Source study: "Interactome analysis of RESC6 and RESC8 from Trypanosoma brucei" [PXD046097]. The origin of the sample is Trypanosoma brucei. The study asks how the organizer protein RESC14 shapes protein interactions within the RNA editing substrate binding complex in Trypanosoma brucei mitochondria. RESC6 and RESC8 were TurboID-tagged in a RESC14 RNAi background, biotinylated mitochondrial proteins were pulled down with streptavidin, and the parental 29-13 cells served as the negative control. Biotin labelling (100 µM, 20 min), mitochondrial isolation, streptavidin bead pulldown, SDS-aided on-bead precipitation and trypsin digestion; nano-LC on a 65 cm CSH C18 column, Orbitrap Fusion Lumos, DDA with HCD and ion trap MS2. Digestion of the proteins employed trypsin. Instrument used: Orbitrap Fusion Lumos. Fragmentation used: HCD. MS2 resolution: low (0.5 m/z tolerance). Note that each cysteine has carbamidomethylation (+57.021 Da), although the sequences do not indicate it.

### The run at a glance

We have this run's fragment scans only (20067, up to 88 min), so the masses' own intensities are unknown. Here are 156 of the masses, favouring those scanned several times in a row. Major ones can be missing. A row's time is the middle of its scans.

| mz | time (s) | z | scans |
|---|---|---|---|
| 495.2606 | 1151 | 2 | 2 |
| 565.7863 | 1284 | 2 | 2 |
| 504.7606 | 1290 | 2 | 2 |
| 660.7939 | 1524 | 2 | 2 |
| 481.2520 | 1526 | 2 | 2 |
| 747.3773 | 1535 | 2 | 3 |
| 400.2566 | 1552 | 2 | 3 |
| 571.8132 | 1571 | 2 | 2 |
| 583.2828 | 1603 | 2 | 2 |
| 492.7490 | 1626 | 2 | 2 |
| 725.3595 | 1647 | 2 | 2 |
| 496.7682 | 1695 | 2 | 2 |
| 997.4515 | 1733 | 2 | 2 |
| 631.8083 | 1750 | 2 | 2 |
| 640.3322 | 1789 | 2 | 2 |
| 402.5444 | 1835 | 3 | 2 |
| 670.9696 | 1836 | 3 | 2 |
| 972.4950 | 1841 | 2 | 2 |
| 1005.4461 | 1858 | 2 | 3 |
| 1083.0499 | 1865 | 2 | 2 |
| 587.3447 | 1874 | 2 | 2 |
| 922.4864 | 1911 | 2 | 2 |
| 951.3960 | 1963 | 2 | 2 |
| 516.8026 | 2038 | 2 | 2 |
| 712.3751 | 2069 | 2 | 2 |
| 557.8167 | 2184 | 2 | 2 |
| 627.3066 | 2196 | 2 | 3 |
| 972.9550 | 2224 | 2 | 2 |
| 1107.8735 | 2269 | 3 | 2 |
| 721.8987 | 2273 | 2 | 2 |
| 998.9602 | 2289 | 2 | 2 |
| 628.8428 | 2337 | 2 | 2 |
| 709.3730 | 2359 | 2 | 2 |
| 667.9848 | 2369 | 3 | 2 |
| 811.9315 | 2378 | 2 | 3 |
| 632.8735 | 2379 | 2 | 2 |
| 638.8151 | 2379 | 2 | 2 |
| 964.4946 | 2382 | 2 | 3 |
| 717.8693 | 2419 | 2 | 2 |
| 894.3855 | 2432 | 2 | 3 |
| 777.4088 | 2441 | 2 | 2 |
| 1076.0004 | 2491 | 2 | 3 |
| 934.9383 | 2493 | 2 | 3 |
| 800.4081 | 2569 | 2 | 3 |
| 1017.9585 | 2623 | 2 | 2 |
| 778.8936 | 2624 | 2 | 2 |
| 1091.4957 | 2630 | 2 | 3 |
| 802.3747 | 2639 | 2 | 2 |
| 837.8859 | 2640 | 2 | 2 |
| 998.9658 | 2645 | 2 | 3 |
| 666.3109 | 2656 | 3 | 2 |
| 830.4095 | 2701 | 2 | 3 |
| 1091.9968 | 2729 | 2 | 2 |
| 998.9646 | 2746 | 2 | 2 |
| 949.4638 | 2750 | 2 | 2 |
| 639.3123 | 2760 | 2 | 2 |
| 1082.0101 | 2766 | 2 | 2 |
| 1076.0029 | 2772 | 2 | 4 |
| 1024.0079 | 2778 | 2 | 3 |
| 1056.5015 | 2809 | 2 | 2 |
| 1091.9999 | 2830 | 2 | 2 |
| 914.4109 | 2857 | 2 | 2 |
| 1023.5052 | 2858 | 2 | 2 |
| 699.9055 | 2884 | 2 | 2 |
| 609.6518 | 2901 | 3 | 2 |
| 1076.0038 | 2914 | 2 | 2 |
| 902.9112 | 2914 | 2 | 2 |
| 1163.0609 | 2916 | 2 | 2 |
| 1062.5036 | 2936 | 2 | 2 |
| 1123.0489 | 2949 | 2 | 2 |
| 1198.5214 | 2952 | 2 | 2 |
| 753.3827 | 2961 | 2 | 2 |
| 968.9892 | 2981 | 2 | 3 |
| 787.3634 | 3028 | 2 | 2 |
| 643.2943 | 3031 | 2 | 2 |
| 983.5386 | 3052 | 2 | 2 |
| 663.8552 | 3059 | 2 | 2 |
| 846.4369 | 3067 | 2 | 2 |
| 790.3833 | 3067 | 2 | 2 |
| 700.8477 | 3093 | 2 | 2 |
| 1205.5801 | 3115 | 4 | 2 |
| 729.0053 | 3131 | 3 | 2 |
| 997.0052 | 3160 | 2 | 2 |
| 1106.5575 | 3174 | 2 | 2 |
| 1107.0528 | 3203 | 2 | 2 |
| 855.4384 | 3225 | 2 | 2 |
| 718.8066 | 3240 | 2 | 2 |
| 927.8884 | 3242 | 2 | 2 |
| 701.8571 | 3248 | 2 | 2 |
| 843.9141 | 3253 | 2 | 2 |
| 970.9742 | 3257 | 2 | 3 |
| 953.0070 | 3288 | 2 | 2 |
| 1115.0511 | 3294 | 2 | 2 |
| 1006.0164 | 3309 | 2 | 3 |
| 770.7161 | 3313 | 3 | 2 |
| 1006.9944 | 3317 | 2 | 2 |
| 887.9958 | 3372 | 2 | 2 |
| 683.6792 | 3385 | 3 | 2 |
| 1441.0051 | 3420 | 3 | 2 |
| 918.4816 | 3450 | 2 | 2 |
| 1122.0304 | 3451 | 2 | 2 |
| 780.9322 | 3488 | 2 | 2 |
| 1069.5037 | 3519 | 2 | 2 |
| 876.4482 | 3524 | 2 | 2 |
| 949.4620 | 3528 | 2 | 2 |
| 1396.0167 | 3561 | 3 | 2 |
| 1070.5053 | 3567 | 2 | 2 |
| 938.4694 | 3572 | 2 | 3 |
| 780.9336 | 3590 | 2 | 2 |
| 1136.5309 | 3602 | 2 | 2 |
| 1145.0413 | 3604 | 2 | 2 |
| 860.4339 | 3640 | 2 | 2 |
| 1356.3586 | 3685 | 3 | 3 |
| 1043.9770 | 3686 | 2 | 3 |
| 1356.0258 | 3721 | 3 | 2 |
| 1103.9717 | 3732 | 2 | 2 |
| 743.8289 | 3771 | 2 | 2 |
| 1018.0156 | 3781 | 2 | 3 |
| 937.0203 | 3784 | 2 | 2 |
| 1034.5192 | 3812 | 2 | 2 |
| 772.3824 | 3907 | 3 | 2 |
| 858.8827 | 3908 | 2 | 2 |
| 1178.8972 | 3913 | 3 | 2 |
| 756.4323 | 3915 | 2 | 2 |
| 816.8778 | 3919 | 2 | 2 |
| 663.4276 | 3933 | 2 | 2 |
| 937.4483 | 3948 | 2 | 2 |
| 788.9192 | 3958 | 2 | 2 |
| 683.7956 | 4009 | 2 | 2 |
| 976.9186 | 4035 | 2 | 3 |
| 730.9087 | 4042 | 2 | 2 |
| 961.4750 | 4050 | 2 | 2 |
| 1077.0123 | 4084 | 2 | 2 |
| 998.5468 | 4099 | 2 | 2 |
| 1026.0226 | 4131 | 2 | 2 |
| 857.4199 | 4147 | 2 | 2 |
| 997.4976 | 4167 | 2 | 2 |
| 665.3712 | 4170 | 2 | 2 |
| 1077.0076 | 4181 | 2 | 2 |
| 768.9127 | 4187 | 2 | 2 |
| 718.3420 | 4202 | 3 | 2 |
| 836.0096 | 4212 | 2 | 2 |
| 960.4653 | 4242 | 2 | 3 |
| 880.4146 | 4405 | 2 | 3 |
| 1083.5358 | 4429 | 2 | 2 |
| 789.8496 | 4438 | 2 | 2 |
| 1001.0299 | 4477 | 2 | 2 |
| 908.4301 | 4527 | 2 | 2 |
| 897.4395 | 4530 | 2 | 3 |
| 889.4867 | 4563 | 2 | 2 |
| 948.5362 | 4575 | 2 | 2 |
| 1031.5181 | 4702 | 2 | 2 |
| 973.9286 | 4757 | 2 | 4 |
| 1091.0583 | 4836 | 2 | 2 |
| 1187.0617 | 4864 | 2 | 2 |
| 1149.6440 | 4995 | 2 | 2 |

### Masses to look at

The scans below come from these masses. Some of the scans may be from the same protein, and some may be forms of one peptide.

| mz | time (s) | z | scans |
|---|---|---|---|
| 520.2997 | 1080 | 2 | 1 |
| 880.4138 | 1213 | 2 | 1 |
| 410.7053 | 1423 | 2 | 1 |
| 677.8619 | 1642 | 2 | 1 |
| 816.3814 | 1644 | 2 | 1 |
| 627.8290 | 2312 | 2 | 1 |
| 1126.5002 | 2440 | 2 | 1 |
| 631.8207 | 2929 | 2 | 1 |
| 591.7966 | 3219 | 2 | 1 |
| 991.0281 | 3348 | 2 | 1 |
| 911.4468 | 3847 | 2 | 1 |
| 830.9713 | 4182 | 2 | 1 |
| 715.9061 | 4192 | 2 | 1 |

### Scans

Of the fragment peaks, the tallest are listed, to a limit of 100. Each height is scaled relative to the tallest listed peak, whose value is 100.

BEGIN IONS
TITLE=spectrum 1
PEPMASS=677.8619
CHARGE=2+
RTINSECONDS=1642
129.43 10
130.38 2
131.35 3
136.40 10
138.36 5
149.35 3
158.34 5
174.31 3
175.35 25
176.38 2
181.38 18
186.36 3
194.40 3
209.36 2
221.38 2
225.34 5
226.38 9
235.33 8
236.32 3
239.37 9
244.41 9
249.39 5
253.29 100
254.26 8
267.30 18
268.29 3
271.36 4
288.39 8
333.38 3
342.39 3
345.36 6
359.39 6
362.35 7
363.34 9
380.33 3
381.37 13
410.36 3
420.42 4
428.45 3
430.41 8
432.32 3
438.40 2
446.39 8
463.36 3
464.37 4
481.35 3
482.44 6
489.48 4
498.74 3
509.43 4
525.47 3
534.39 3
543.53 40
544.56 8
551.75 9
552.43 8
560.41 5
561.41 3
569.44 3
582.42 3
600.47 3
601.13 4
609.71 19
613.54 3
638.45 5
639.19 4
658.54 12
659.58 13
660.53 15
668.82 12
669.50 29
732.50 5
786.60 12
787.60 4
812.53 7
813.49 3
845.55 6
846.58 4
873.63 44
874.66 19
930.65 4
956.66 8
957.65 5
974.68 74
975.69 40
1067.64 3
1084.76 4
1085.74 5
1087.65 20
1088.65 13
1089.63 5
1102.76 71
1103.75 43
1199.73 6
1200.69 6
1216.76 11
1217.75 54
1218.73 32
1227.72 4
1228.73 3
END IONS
Leading candidate: HDKTSQDLAALR
Confidence: 0.99
Source protein: 73 kDa paraflagellar rod protein (PFRC, Q26789)
Fragment assignments: 175.35 = y1; 225.34 = a2; 253.29 = b2; 271.36 = y2-NH3; 288.39 = y2; 342.39 = y3-NH3; 359.39 = y3; 363.34 = b3-H2O; 381.37 = b3; 430.41 = y4; 464.37 = b4-H2O; 482.44 = b4; 525.47 = y5-H2O; 543.53 = y5; 544.56 = y5 isotope; 552.43 = b5-NH3; 569.44 = b5; 609.71 = y11++; 658.54 = y6; 668.82 = p-H2O++; 786.60 = y7; 787.60 = y7 isotope; 812.53 = b7; 813.49 = b7 isotope; 873.63 = y8; 874.66 = y8 isotope; 956.66 = y9-H2O; 974.68 = y9; 975.69 = y9 isotope; 1067.64 = b10; 1084.76 = y10-H2O; 1085.74 = y10-NH3; 1102.76 = y10; 1103.75 = y10 isotope; 1199.73 = y11-H2O; 1217.75 = y11; 1218.73 = y11 isotope

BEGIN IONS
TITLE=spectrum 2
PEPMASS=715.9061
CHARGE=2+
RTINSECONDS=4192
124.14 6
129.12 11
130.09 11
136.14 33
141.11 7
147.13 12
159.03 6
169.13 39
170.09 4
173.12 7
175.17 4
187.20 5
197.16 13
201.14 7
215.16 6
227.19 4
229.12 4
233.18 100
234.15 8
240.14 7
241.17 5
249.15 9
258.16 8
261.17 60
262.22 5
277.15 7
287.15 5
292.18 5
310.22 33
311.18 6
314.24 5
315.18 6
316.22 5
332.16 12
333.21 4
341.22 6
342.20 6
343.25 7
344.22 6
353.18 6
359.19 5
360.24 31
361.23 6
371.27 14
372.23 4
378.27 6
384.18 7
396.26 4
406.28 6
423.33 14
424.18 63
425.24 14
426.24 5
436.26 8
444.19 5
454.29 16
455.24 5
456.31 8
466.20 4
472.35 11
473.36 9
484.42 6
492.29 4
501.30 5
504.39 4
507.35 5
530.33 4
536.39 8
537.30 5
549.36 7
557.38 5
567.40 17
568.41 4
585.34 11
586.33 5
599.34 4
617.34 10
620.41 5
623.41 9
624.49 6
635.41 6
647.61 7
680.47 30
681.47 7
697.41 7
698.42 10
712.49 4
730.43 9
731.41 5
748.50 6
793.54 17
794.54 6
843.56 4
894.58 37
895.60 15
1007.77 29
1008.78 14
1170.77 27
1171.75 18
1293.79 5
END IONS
Leading candidate: M[+15.9949]LYLTLGSLIYK
Confidence: 0.99
Source protein: 73 kDa paraflagellar rod protein (PFRC, Q26789)
Fragment assignments: 129.12 = y1-H2O; 136.14 = imm Y; 147.13 = y1; 233.18 = a2; 261.17 = b2; 292.18 = y2-H2O; 310.22 = y2; 396.26 = a3; 423.33 = y3; 424.18 = b3; 425.24 = b3 isotope; 504.39 = y9++; 536.39 = y4; 620.41 = b5-H2O; 623.41 = y5; 680.47 = y6; 681.47 = y6 isotope; 793.54 = y7; 794.54 = y7 isotope; 894.58 = y8; 1007.77 = y9; 1008.78 = y9 isotope; 1170.77 = y10; 1171.75 = y10 isotope

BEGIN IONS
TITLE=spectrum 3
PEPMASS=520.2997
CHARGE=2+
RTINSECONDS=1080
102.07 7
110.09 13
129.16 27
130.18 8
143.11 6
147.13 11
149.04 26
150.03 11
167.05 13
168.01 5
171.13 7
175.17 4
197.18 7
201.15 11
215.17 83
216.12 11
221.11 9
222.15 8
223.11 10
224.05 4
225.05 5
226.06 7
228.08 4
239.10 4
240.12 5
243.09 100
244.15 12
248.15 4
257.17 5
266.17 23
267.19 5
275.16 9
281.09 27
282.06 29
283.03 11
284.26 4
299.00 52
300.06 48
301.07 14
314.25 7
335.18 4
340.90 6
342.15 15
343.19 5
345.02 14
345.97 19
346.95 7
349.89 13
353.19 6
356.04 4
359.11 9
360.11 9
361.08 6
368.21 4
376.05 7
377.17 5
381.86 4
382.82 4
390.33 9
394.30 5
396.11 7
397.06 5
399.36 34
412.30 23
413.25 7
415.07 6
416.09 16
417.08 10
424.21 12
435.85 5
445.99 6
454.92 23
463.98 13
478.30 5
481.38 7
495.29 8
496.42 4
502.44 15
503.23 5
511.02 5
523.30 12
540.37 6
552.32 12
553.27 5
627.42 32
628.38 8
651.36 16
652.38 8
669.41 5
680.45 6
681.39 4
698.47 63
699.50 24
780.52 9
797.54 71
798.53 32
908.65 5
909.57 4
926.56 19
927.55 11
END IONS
Leading candidate: LEVASQHKK
Confidence: 0.99
Source protein: 73 kDa paraflagellar rod protein (PFRC, Q26789)
Fragment assignments: 110.09 = imm H; 129.16 = y1-H2O; 147.13 = y1; 215.17 = a2; 243.09 = b2; 275.16 = y2; 342.15 = b3; 349.89 = y6++; 394.30 = y3-H2O; 399.36 = y7++; 412.30 = y3; 463.98 = y8++; 540.37 = y4; 627.42 = y5; 680.45 = y6-H2O; 698.47 = y6; 699.50 = y6 isotope; 780.52 = y7-NH3; 797.54 = y7; 798.53 = y7 isotope; 926.56 = y8; 927.55 = y8 isotope

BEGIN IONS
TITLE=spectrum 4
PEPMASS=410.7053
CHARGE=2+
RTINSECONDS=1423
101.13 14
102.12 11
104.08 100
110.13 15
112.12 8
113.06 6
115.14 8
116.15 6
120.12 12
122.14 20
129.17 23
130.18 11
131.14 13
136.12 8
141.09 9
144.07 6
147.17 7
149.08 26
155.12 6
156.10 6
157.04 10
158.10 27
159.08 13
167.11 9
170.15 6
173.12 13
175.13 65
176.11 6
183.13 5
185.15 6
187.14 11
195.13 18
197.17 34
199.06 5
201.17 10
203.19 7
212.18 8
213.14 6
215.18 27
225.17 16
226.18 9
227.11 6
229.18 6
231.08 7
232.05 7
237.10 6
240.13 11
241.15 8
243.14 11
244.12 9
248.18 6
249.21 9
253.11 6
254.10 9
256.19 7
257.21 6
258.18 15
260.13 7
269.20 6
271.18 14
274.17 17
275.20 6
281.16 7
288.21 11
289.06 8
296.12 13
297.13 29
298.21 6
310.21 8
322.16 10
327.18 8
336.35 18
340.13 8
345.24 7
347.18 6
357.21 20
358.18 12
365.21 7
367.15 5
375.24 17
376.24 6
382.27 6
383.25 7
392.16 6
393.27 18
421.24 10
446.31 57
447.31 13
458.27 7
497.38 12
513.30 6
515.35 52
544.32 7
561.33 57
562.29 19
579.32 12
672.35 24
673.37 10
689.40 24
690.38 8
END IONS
Leading candidate: MQDASLR
Confidence: 0.99
Source protein: Proline dehydrogenase (Tb07.8P12.290, Q57U33)
Fragment assignments: 158.10 = y1-NH3; 175.13 = y1; 243.14 = b2-NH3; 260.13 = b2; 271.18 = y2-NH3; 288.21 = y2; 347.18 = a3; 357.21 = y3-H2O or b3-H2O; 375.24 = y3 or b3; 446.31 = y4; 447.31 = y4 isotope; 544.32 = y5-NH3; 561.33 = y5; 562.29 = y5 isotope; 672.35 = y6-NH3; 673.37 = y6-NH3 isotope; 689.40 = y6; 690.38 = y6 isotope

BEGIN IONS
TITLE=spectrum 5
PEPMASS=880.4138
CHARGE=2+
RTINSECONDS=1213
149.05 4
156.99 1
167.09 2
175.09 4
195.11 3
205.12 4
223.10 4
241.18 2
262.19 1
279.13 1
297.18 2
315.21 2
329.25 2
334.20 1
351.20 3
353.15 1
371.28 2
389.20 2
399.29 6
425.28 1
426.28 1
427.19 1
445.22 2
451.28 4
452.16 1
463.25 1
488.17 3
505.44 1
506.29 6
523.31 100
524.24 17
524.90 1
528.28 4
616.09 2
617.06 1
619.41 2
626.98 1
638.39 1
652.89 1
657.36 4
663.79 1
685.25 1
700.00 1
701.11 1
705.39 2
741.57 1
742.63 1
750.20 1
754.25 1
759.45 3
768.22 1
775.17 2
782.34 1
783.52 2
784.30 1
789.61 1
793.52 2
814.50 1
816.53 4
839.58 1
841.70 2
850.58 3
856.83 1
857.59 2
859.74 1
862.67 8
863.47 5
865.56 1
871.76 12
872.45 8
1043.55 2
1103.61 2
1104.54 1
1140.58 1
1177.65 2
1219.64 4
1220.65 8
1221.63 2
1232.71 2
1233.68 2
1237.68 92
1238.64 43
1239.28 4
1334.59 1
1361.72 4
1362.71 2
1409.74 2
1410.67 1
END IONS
Leading candidate: GHRGDPPSVAEEEHSR
Confidence: 0.99
Source protein: Uncharacterized protein (Tb05.29K2.760, Q57VV7)
Fragment assignments: 175.09 = y1; 195.11 = b2; 351.20 = b3; 399.29 = y3; 506.29 = b5-NH3; 523.31 = b5; 524.24 = b5 isotope; 528.28 = y4; 657.36 = y5; 705.39 = y13++; 871.76 = p-H2O++; 1043.55 = y9; 1219.64 = y11-H2O; 1220.65 = y11-NH3; 1221.63 = y11-NH3 isotope; 1232.71 = b12; 1233.68 = b12 isotope; 1237.68 = y11; 1238.64 = y11 isotope; 1361.72 = b13; 1362.71 = b13 isotope

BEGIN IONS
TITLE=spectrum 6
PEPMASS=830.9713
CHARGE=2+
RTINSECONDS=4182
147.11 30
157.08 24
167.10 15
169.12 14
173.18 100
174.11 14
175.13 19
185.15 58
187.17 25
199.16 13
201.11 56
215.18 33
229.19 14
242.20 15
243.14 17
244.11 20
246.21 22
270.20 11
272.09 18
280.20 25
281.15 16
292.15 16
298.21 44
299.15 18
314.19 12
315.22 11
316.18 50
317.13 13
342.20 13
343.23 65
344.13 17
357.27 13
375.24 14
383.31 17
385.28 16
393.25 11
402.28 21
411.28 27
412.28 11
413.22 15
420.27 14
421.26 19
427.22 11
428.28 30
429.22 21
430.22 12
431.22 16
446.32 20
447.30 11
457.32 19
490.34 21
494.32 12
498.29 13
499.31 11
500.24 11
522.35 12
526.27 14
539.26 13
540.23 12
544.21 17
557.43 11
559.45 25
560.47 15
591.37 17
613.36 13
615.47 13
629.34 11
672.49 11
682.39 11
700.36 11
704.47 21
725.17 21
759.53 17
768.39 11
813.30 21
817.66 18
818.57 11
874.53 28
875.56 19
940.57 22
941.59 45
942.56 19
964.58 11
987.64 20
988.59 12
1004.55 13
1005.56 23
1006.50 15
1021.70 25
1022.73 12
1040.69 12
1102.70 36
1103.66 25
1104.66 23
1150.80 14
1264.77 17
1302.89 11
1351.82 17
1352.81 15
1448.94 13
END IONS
Leading candidate: LVPSNEGFLLTFPVK
Confidence: 0.99
Source protein: Uncharacterized protein (Tb04.1H19.750, Q584E7)
Fragment assignments: 147.11 = y1; 185.15 = a2; 229.19 = y2-NH3; 246.21 = y2; 292.15 = b3-H2O; 343.23 = y3; 490.34 = y4; 494.32 = b5-NH3; 591.37 = y5; 704.47 = y6; 725.17 = y13++; 817.66 = y7; 818.57 = y7 isotope; 940.57 = b9-NH3; 964.58 = y8; 1021.70 = y9; 1022.73 = y9 isotope; 1150.80 = y10; 1264.77 = y11; 1351.82 = y12; 1352.81 = y12 isotope; 1448.94 = y13

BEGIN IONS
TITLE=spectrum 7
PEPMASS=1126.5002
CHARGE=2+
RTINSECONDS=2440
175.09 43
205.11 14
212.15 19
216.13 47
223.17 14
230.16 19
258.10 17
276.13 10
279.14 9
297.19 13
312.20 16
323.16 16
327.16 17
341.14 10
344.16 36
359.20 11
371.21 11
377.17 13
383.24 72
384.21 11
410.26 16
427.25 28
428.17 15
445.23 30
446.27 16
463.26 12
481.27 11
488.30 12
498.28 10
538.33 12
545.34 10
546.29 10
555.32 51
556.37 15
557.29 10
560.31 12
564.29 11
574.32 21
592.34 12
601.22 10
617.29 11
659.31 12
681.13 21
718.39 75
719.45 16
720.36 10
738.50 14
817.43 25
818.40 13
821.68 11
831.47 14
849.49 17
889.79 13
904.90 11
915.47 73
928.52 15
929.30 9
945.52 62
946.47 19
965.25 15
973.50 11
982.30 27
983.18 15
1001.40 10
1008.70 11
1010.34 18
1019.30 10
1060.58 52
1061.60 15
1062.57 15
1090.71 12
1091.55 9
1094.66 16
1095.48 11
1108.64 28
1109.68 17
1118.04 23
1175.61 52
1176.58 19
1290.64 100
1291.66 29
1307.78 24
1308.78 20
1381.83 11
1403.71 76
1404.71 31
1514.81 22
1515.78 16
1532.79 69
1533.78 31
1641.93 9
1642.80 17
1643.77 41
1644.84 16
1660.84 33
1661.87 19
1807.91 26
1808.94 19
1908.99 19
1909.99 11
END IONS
Leading candidate: SQQTFQELDDDQVYGDAHR
Confidence: 0.99
Source protein: Uncharacterized protein (Tb05.29K2.760, Q57VV7)
Fragment assignments: 175.09 = y1; 216.13 = b2; 312.20 = y2; 327.16 = b3-NH3; 344.16 = b3; 383.24 = y3; 384.21 = y3 isotope; 427.25 = b4-H2O; 445.23 = b4; 481.27 = y4-NH3; 498.28 = y4; 538.33 = y5-NH3; 555.32 = y5; 556.37 = y5 isotope; 564.29 = a5; 574.32 = b5-H2O; 592.34 = b5; 718.39 = y6; 719.45 = y6 isotope; 720.36 = b6; 817.43 = y7; 818.40 = y7 isotope; 831.47 = b7-H2O; 849.49 = b7; 928.52 = y8-NH3; 945.52 = y8; 946.47 = y8 isotope; 1019.30 = y17++; 1060.58 = y9; 1061.60 = y9 isotope; 1175.61 = y10; 1176.58 = y10 isotope; 1290.64 = y11; 1291.66 = y11 isotope; 1403.71 = y12; 1404.71 = y12 isotope; 1532.79 = y13; 1533.78 = y13 isotope; 1642.80 = y14-H2O; 1643.77 = y14-NH3; 1644.84 = y14-NH3 isotope; 1660.84 = y14; 1661.87 = y14 isotope; 1807.91 = y15; 1808.94 = y15 isotope; 1908.99 = y16; 1909.99 = y16 isotope

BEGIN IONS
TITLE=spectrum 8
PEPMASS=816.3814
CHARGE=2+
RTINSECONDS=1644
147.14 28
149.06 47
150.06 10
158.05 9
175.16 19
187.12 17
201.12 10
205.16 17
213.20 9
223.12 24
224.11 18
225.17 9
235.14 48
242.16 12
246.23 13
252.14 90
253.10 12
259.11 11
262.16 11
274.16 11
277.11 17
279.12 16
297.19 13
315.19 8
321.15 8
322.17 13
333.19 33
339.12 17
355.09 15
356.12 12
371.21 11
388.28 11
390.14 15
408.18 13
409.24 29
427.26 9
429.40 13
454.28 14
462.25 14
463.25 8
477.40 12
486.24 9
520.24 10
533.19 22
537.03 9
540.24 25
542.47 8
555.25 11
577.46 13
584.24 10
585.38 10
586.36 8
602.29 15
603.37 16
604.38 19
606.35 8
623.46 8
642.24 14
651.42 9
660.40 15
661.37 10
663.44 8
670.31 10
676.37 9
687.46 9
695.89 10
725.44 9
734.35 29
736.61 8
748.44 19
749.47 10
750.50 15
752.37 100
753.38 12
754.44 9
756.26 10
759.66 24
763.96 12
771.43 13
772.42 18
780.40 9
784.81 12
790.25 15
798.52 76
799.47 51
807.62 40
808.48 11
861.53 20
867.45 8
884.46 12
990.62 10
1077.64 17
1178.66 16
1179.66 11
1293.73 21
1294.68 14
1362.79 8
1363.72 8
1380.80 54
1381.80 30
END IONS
Leading candidate: NHSDTSELSQAESVK
Confidence: 0.99
Source protein: Uncharacterized protein (Tb06.28P18.1100, Q585L9)
Fragment assignments: 147.14 = y1; 235.14 = b2-NH3; 246.23 = y2; 252.14 = b2; 321.15 = b3-H2O; 322.17 = b3-NH3; 333.19 = y3; 339.12 = b3; 454.28 = b4; 462.25 = y4; 533.19 = y5; 555.25 = b5; 642.24 = b6; 661.37 = y6; 748.44 = y7; 749.47 = y7 isotope; 807.62 = p-H2O++; 861.53 = y8; 884.46 = b8; 990.62 = y9; 1077.64 = y10; 1178.66 = y11; 1179.66 = y11 isotope; 1293.73 = y12; 1294.68 = y12 isotope; 1380.80 = y13; 1381.80 = y13 isotope

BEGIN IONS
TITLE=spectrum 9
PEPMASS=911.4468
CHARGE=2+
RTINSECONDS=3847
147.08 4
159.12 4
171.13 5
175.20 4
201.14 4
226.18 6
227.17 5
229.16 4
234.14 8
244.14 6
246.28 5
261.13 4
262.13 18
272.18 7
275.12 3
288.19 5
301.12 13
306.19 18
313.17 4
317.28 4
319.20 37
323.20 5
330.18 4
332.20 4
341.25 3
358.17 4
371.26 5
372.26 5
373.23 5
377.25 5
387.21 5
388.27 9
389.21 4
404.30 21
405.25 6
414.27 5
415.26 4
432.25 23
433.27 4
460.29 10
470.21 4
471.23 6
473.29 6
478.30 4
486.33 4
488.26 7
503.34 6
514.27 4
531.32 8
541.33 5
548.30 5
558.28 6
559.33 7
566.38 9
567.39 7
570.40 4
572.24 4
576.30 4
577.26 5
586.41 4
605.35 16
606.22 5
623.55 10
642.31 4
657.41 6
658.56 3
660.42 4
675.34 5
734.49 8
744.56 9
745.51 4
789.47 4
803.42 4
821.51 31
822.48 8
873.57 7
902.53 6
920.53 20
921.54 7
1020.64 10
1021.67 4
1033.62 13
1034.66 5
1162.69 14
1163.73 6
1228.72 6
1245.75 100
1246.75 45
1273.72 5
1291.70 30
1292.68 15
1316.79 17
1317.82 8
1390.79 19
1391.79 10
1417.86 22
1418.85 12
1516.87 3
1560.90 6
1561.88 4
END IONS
Leading candidate: CTGLVEELVSEGCAAVK
Confidence: 0.99
Source protein: 73 kDa paraflagellar rod protein (PFRC, Q26789)
Fragment assignments: 147.08 = y1; 229.16 = y2-NH3; 234.14 = a2; 244.14 = b2-H2O; 246.28 = y2; 262.13 = b2; 301.12 = b3-H2O; 317.28 = y3; 319.20 = b3; 371.26 = y4-NH3; 388.27 = y4; 404.30 = a4; 414.27 = b4-H2O; 432.25 = b4; 433.27 = b4 isotope; 503.34 = a5; 548.30 = y5; 605.35 = y6; 606.22 = y6 isotope; 642.31 = b6-H2O; 660.42 = b6; 734.49 = y7; 789.47 = b7; 803.42 = y8-H2O; 821.51 = y8; 822.48 = y8 isotope; 920.53 = y9; 921.54 = y9 isotope; 1033.62 = y10; 1034.66 = y10 isotope; 1162.69 = y11; 1163.73 = y11 isotope; 1273.72 = y12-H2O; 1291.70 = y12; 1292.68 = y12 isotope; 1390.79 = y13; 1391.79 = y13 isotope; 1560.90 = y15; 1561.88 = y15 isotope

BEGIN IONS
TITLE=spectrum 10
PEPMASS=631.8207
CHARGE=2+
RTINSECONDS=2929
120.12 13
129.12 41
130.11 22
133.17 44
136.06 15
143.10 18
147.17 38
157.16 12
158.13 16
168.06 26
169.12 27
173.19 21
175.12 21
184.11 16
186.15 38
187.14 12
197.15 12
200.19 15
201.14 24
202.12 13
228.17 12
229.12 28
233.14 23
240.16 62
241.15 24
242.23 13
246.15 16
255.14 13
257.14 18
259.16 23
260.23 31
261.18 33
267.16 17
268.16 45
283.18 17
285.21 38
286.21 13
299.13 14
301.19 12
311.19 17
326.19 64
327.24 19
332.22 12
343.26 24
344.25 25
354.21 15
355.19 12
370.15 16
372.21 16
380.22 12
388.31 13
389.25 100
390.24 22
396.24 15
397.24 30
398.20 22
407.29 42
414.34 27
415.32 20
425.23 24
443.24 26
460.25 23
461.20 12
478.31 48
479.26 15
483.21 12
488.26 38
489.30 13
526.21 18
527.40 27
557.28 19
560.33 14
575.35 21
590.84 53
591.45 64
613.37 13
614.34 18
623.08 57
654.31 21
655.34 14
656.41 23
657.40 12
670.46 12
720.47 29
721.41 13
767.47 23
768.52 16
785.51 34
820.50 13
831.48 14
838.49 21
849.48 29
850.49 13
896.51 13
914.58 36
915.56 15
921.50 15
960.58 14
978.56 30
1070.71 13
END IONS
Leading candidate: QGVEEELAM[+15.9949]LK
Confidence: 0.99
Source protein: 73 kDa paraflagellar rod protein (PFRC, Q26789)
Fragment assignments: 129.12 = y1-H2O; 147.17 = y1; 158.13 = a2; 168.06 = b2-H2O; 169.12 = b2-NH3; 186.15 = b2; 257.14 = a3; 260.23 = y2; 267.16 = b3-H2O; 268.16 = b3-NH3; 285.21 = b3; 389.25 = y3-H2O; 396.24 = b4-H2O; 397.24 = b4-NH3; 407.29 = y3; 414.34 = b4; 425.23 = y7++; 478.31 = y4; 479.26 = y4 isotope; 591.45 = y5; 623.08 = p-H2O++; 654.31 = b6-H2O; 720.47 = y6; 721.41 = y6 isotope; 785.51 = b7; 831.48 = y7-H2O; 838.49 = b8-H2O; 849.48 = y7; 850.49 = y7 isotope; 978.56 = y8

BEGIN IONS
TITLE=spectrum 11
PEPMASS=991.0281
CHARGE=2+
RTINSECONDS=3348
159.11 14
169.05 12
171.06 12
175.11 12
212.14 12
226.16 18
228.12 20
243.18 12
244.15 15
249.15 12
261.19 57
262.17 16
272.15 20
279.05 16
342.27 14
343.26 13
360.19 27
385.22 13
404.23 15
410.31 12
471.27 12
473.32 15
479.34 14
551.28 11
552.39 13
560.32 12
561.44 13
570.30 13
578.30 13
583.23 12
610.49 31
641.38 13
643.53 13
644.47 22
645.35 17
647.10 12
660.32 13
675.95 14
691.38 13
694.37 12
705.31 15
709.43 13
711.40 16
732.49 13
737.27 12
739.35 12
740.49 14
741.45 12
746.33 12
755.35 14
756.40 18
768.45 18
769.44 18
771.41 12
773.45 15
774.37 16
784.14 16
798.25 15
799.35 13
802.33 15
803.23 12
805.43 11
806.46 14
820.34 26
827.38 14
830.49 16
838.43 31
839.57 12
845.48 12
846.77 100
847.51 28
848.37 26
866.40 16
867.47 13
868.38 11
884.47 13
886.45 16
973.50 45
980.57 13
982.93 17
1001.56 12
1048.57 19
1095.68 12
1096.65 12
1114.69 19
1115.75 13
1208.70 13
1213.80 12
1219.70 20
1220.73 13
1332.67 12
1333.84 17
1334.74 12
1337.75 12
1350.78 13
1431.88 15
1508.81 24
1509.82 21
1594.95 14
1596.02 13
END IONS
Leading candidate: TSTPPFHVLDLEGNIVNK
Confidence: 0.99
Source protein: 2-oxoisovalerate dehydrogenase subunit alpha (Tb10.70.7550, Q38CH4)
Fragment assignments: 171.06 = b2-H2O; 243.18 = y2-H2O; 244.15 = y2-NH3; 261.19 = y2; 272.15 = b3-H2O; 342.27 = y3-H2O; 360.19 = y3; 473.32 = y4; 644.47 = y6; 675.95 = y12++; 740.49 = a7; 768.45 = b7; 773.45 = y7; 846.77 = y15++; 867.47 = b8; 886.45 = y8; 980.57 = b9; 1001.56 = y9; 1095.68 = b10; 1096.65 = y10-H2O; 1114.69 = y10; 1115.75 = y10 isotope; 1208.70 = b11; 1213.80 = y11; 1337.75 = b12; 1350.78 = y12; 1508.81 = b14; 1509.82 = b14 isotope; 1594.95 = y14; 1596.02 = y14 isotope

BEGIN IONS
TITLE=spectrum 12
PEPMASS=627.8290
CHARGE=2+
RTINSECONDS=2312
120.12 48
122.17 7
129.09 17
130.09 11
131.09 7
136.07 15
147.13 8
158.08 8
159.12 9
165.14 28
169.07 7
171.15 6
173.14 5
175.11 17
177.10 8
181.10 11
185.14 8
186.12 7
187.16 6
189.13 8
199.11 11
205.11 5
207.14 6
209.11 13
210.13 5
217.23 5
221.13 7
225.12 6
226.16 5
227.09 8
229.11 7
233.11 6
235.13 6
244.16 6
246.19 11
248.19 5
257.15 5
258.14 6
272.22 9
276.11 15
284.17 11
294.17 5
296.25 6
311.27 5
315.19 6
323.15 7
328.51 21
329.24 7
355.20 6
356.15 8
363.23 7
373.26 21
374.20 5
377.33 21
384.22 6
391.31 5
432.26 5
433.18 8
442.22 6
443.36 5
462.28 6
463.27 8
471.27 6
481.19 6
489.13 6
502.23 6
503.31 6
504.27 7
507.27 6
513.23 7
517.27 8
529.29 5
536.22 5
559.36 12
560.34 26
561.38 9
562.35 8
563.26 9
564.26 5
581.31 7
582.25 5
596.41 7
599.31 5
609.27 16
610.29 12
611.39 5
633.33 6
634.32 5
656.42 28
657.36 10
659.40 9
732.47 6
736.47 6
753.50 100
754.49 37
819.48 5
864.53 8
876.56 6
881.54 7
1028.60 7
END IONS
Leading candidate: EPFQPPPVSTR
Confidence: 0.99
Source protein: Uncharacterized protein (Tb05.29K2.760, Q57VV7)
Fragment assignments: 120.12 = imm F; 158.08 = y1-NH3; 175.11 = y1; 199.11 = a2; 209.11 = b2-H2O; 227.09 = b2; 276.11 = y2; 356.15 = b3-H2O; 363.23 = y3; 377.33 = y7++; 462.28 = y4; 502.23 = b4; 559.36 = y5; 563.26 = y10++; 581.31 = b5-H2O; 599.31 = b5; 656.42 = y6; 657.36 = y6 isotope; 736.47 = y7-NH3; 753.50 = y7; 754.49 = y7 isotope; 881.54 = y8; 1028.60 = y9

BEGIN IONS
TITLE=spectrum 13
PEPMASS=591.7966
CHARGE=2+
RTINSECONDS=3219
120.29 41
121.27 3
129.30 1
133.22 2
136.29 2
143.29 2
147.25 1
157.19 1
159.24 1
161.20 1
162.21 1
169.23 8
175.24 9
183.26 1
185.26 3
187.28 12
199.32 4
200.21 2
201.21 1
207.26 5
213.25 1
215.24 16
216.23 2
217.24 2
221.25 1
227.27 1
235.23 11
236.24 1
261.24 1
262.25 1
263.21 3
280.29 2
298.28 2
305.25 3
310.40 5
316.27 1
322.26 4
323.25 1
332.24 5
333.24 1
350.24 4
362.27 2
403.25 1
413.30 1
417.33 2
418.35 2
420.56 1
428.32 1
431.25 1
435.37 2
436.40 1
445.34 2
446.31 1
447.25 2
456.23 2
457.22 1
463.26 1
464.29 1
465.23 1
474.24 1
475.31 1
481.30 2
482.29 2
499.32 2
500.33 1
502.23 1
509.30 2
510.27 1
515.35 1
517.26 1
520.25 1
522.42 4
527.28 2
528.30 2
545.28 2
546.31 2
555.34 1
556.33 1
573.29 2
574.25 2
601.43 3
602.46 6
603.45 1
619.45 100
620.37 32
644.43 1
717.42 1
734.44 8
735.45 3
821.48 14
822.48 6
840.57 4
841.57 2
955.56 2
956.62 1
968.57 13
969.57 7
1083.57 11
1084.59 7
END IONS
Leading candidate: VDFSDPSIFR
Confidence: 0.99
Source protein: Proline dehydrogenase (Tb07.8P12.290, Q57U33)
Fragment assignments: 120.29 = imm F; 175.24 = y1; 187.28 = a2; 215.24 = b2; 305.25 = y2-NH3; 310.40 = y5++; 322.26 = y2; 362.27 = b3; 435.37 = y3; 522.42 = y4; 601.43 = y5-H2O; 602.46 = y5-NH3; 603.45 = y5-NH3 isotope; 619.45 = y5; 620.37 = y5 isotope; 734.44 = y6; 735.45 = y6 isotope; 821.48 = y7; 822.48 = y7 isotope; 968.57 = y8; 969.57 = y8 isotope; 1083.57 = y9; 1084.59 = y9 isotope

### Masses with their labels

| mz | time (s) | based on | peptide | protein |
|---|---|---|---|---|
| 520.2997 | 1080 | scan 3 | LEVASQHKK | PFRC |
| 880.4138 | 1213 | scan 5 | GHRGDPPSVAEEEHSR | Tb05.29K2.760 |
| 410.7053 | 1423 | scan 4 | MQDASLR | Tb07.8P12.290 |
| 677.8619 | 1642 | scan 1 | HDKTSQDLAALR | PFRC |
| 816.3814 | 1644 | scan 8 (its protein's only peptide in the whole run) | NHSDTSELSQAESVK | Uncharacterized protein (Q585L9) (rests on one peptide) |
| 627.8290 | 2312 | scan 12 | EPFQPPPVSTR | Tb05.29K2.760 |
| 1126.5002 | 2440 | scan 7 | SQQTFQELDDDQVYGDAHR | Tb05.29K2.760 |
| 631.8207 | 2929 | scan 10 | QGVEEELAM[+15.9949]LK | PFRC |
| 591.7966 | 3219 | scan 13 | VDFSDPSIFR | Tb07.8P12.290 |
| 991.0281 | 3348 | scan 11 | TSTPPFHVLDLEGNIVNK | 2-oxoisovalerate dehydrogenase subunit alpha (Q38CH4) |
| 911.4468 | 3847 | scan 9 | CTGLVEELVSEGCAAVK | PFRC |
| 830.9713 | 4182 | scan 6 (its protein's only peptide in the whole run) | LVPSNEGFLLTFPVK | Tb04.1H19.750 (rests on one peptide) |
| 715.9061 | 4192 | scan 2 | M[+15.9949]LYLTLGSLIYK | PFRC |

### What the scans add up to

- Scans 1, 2, 3, 9 and 10: 5 peptides of 73 kDa paraflagellar rod protein (PFRC, Q26789). These scans cover residues 365-373, 388-404, 407-418, 431-442 and 487-497 of its 595 residues.
- Scans 4 and 13: 2 peptides of Proline dehydrogenase (Tb07.8P12.290, Q57U33). These scans cover residues 15-21 and 26-35 of its 556 residues.
- Scans 5, 7 and 12: 3 peptides of Uncharacterized protein (Tb05.29K2.760, Q57VV7). These scans cover residues 241-256, 287-305 and 465-475 of its 493 residues.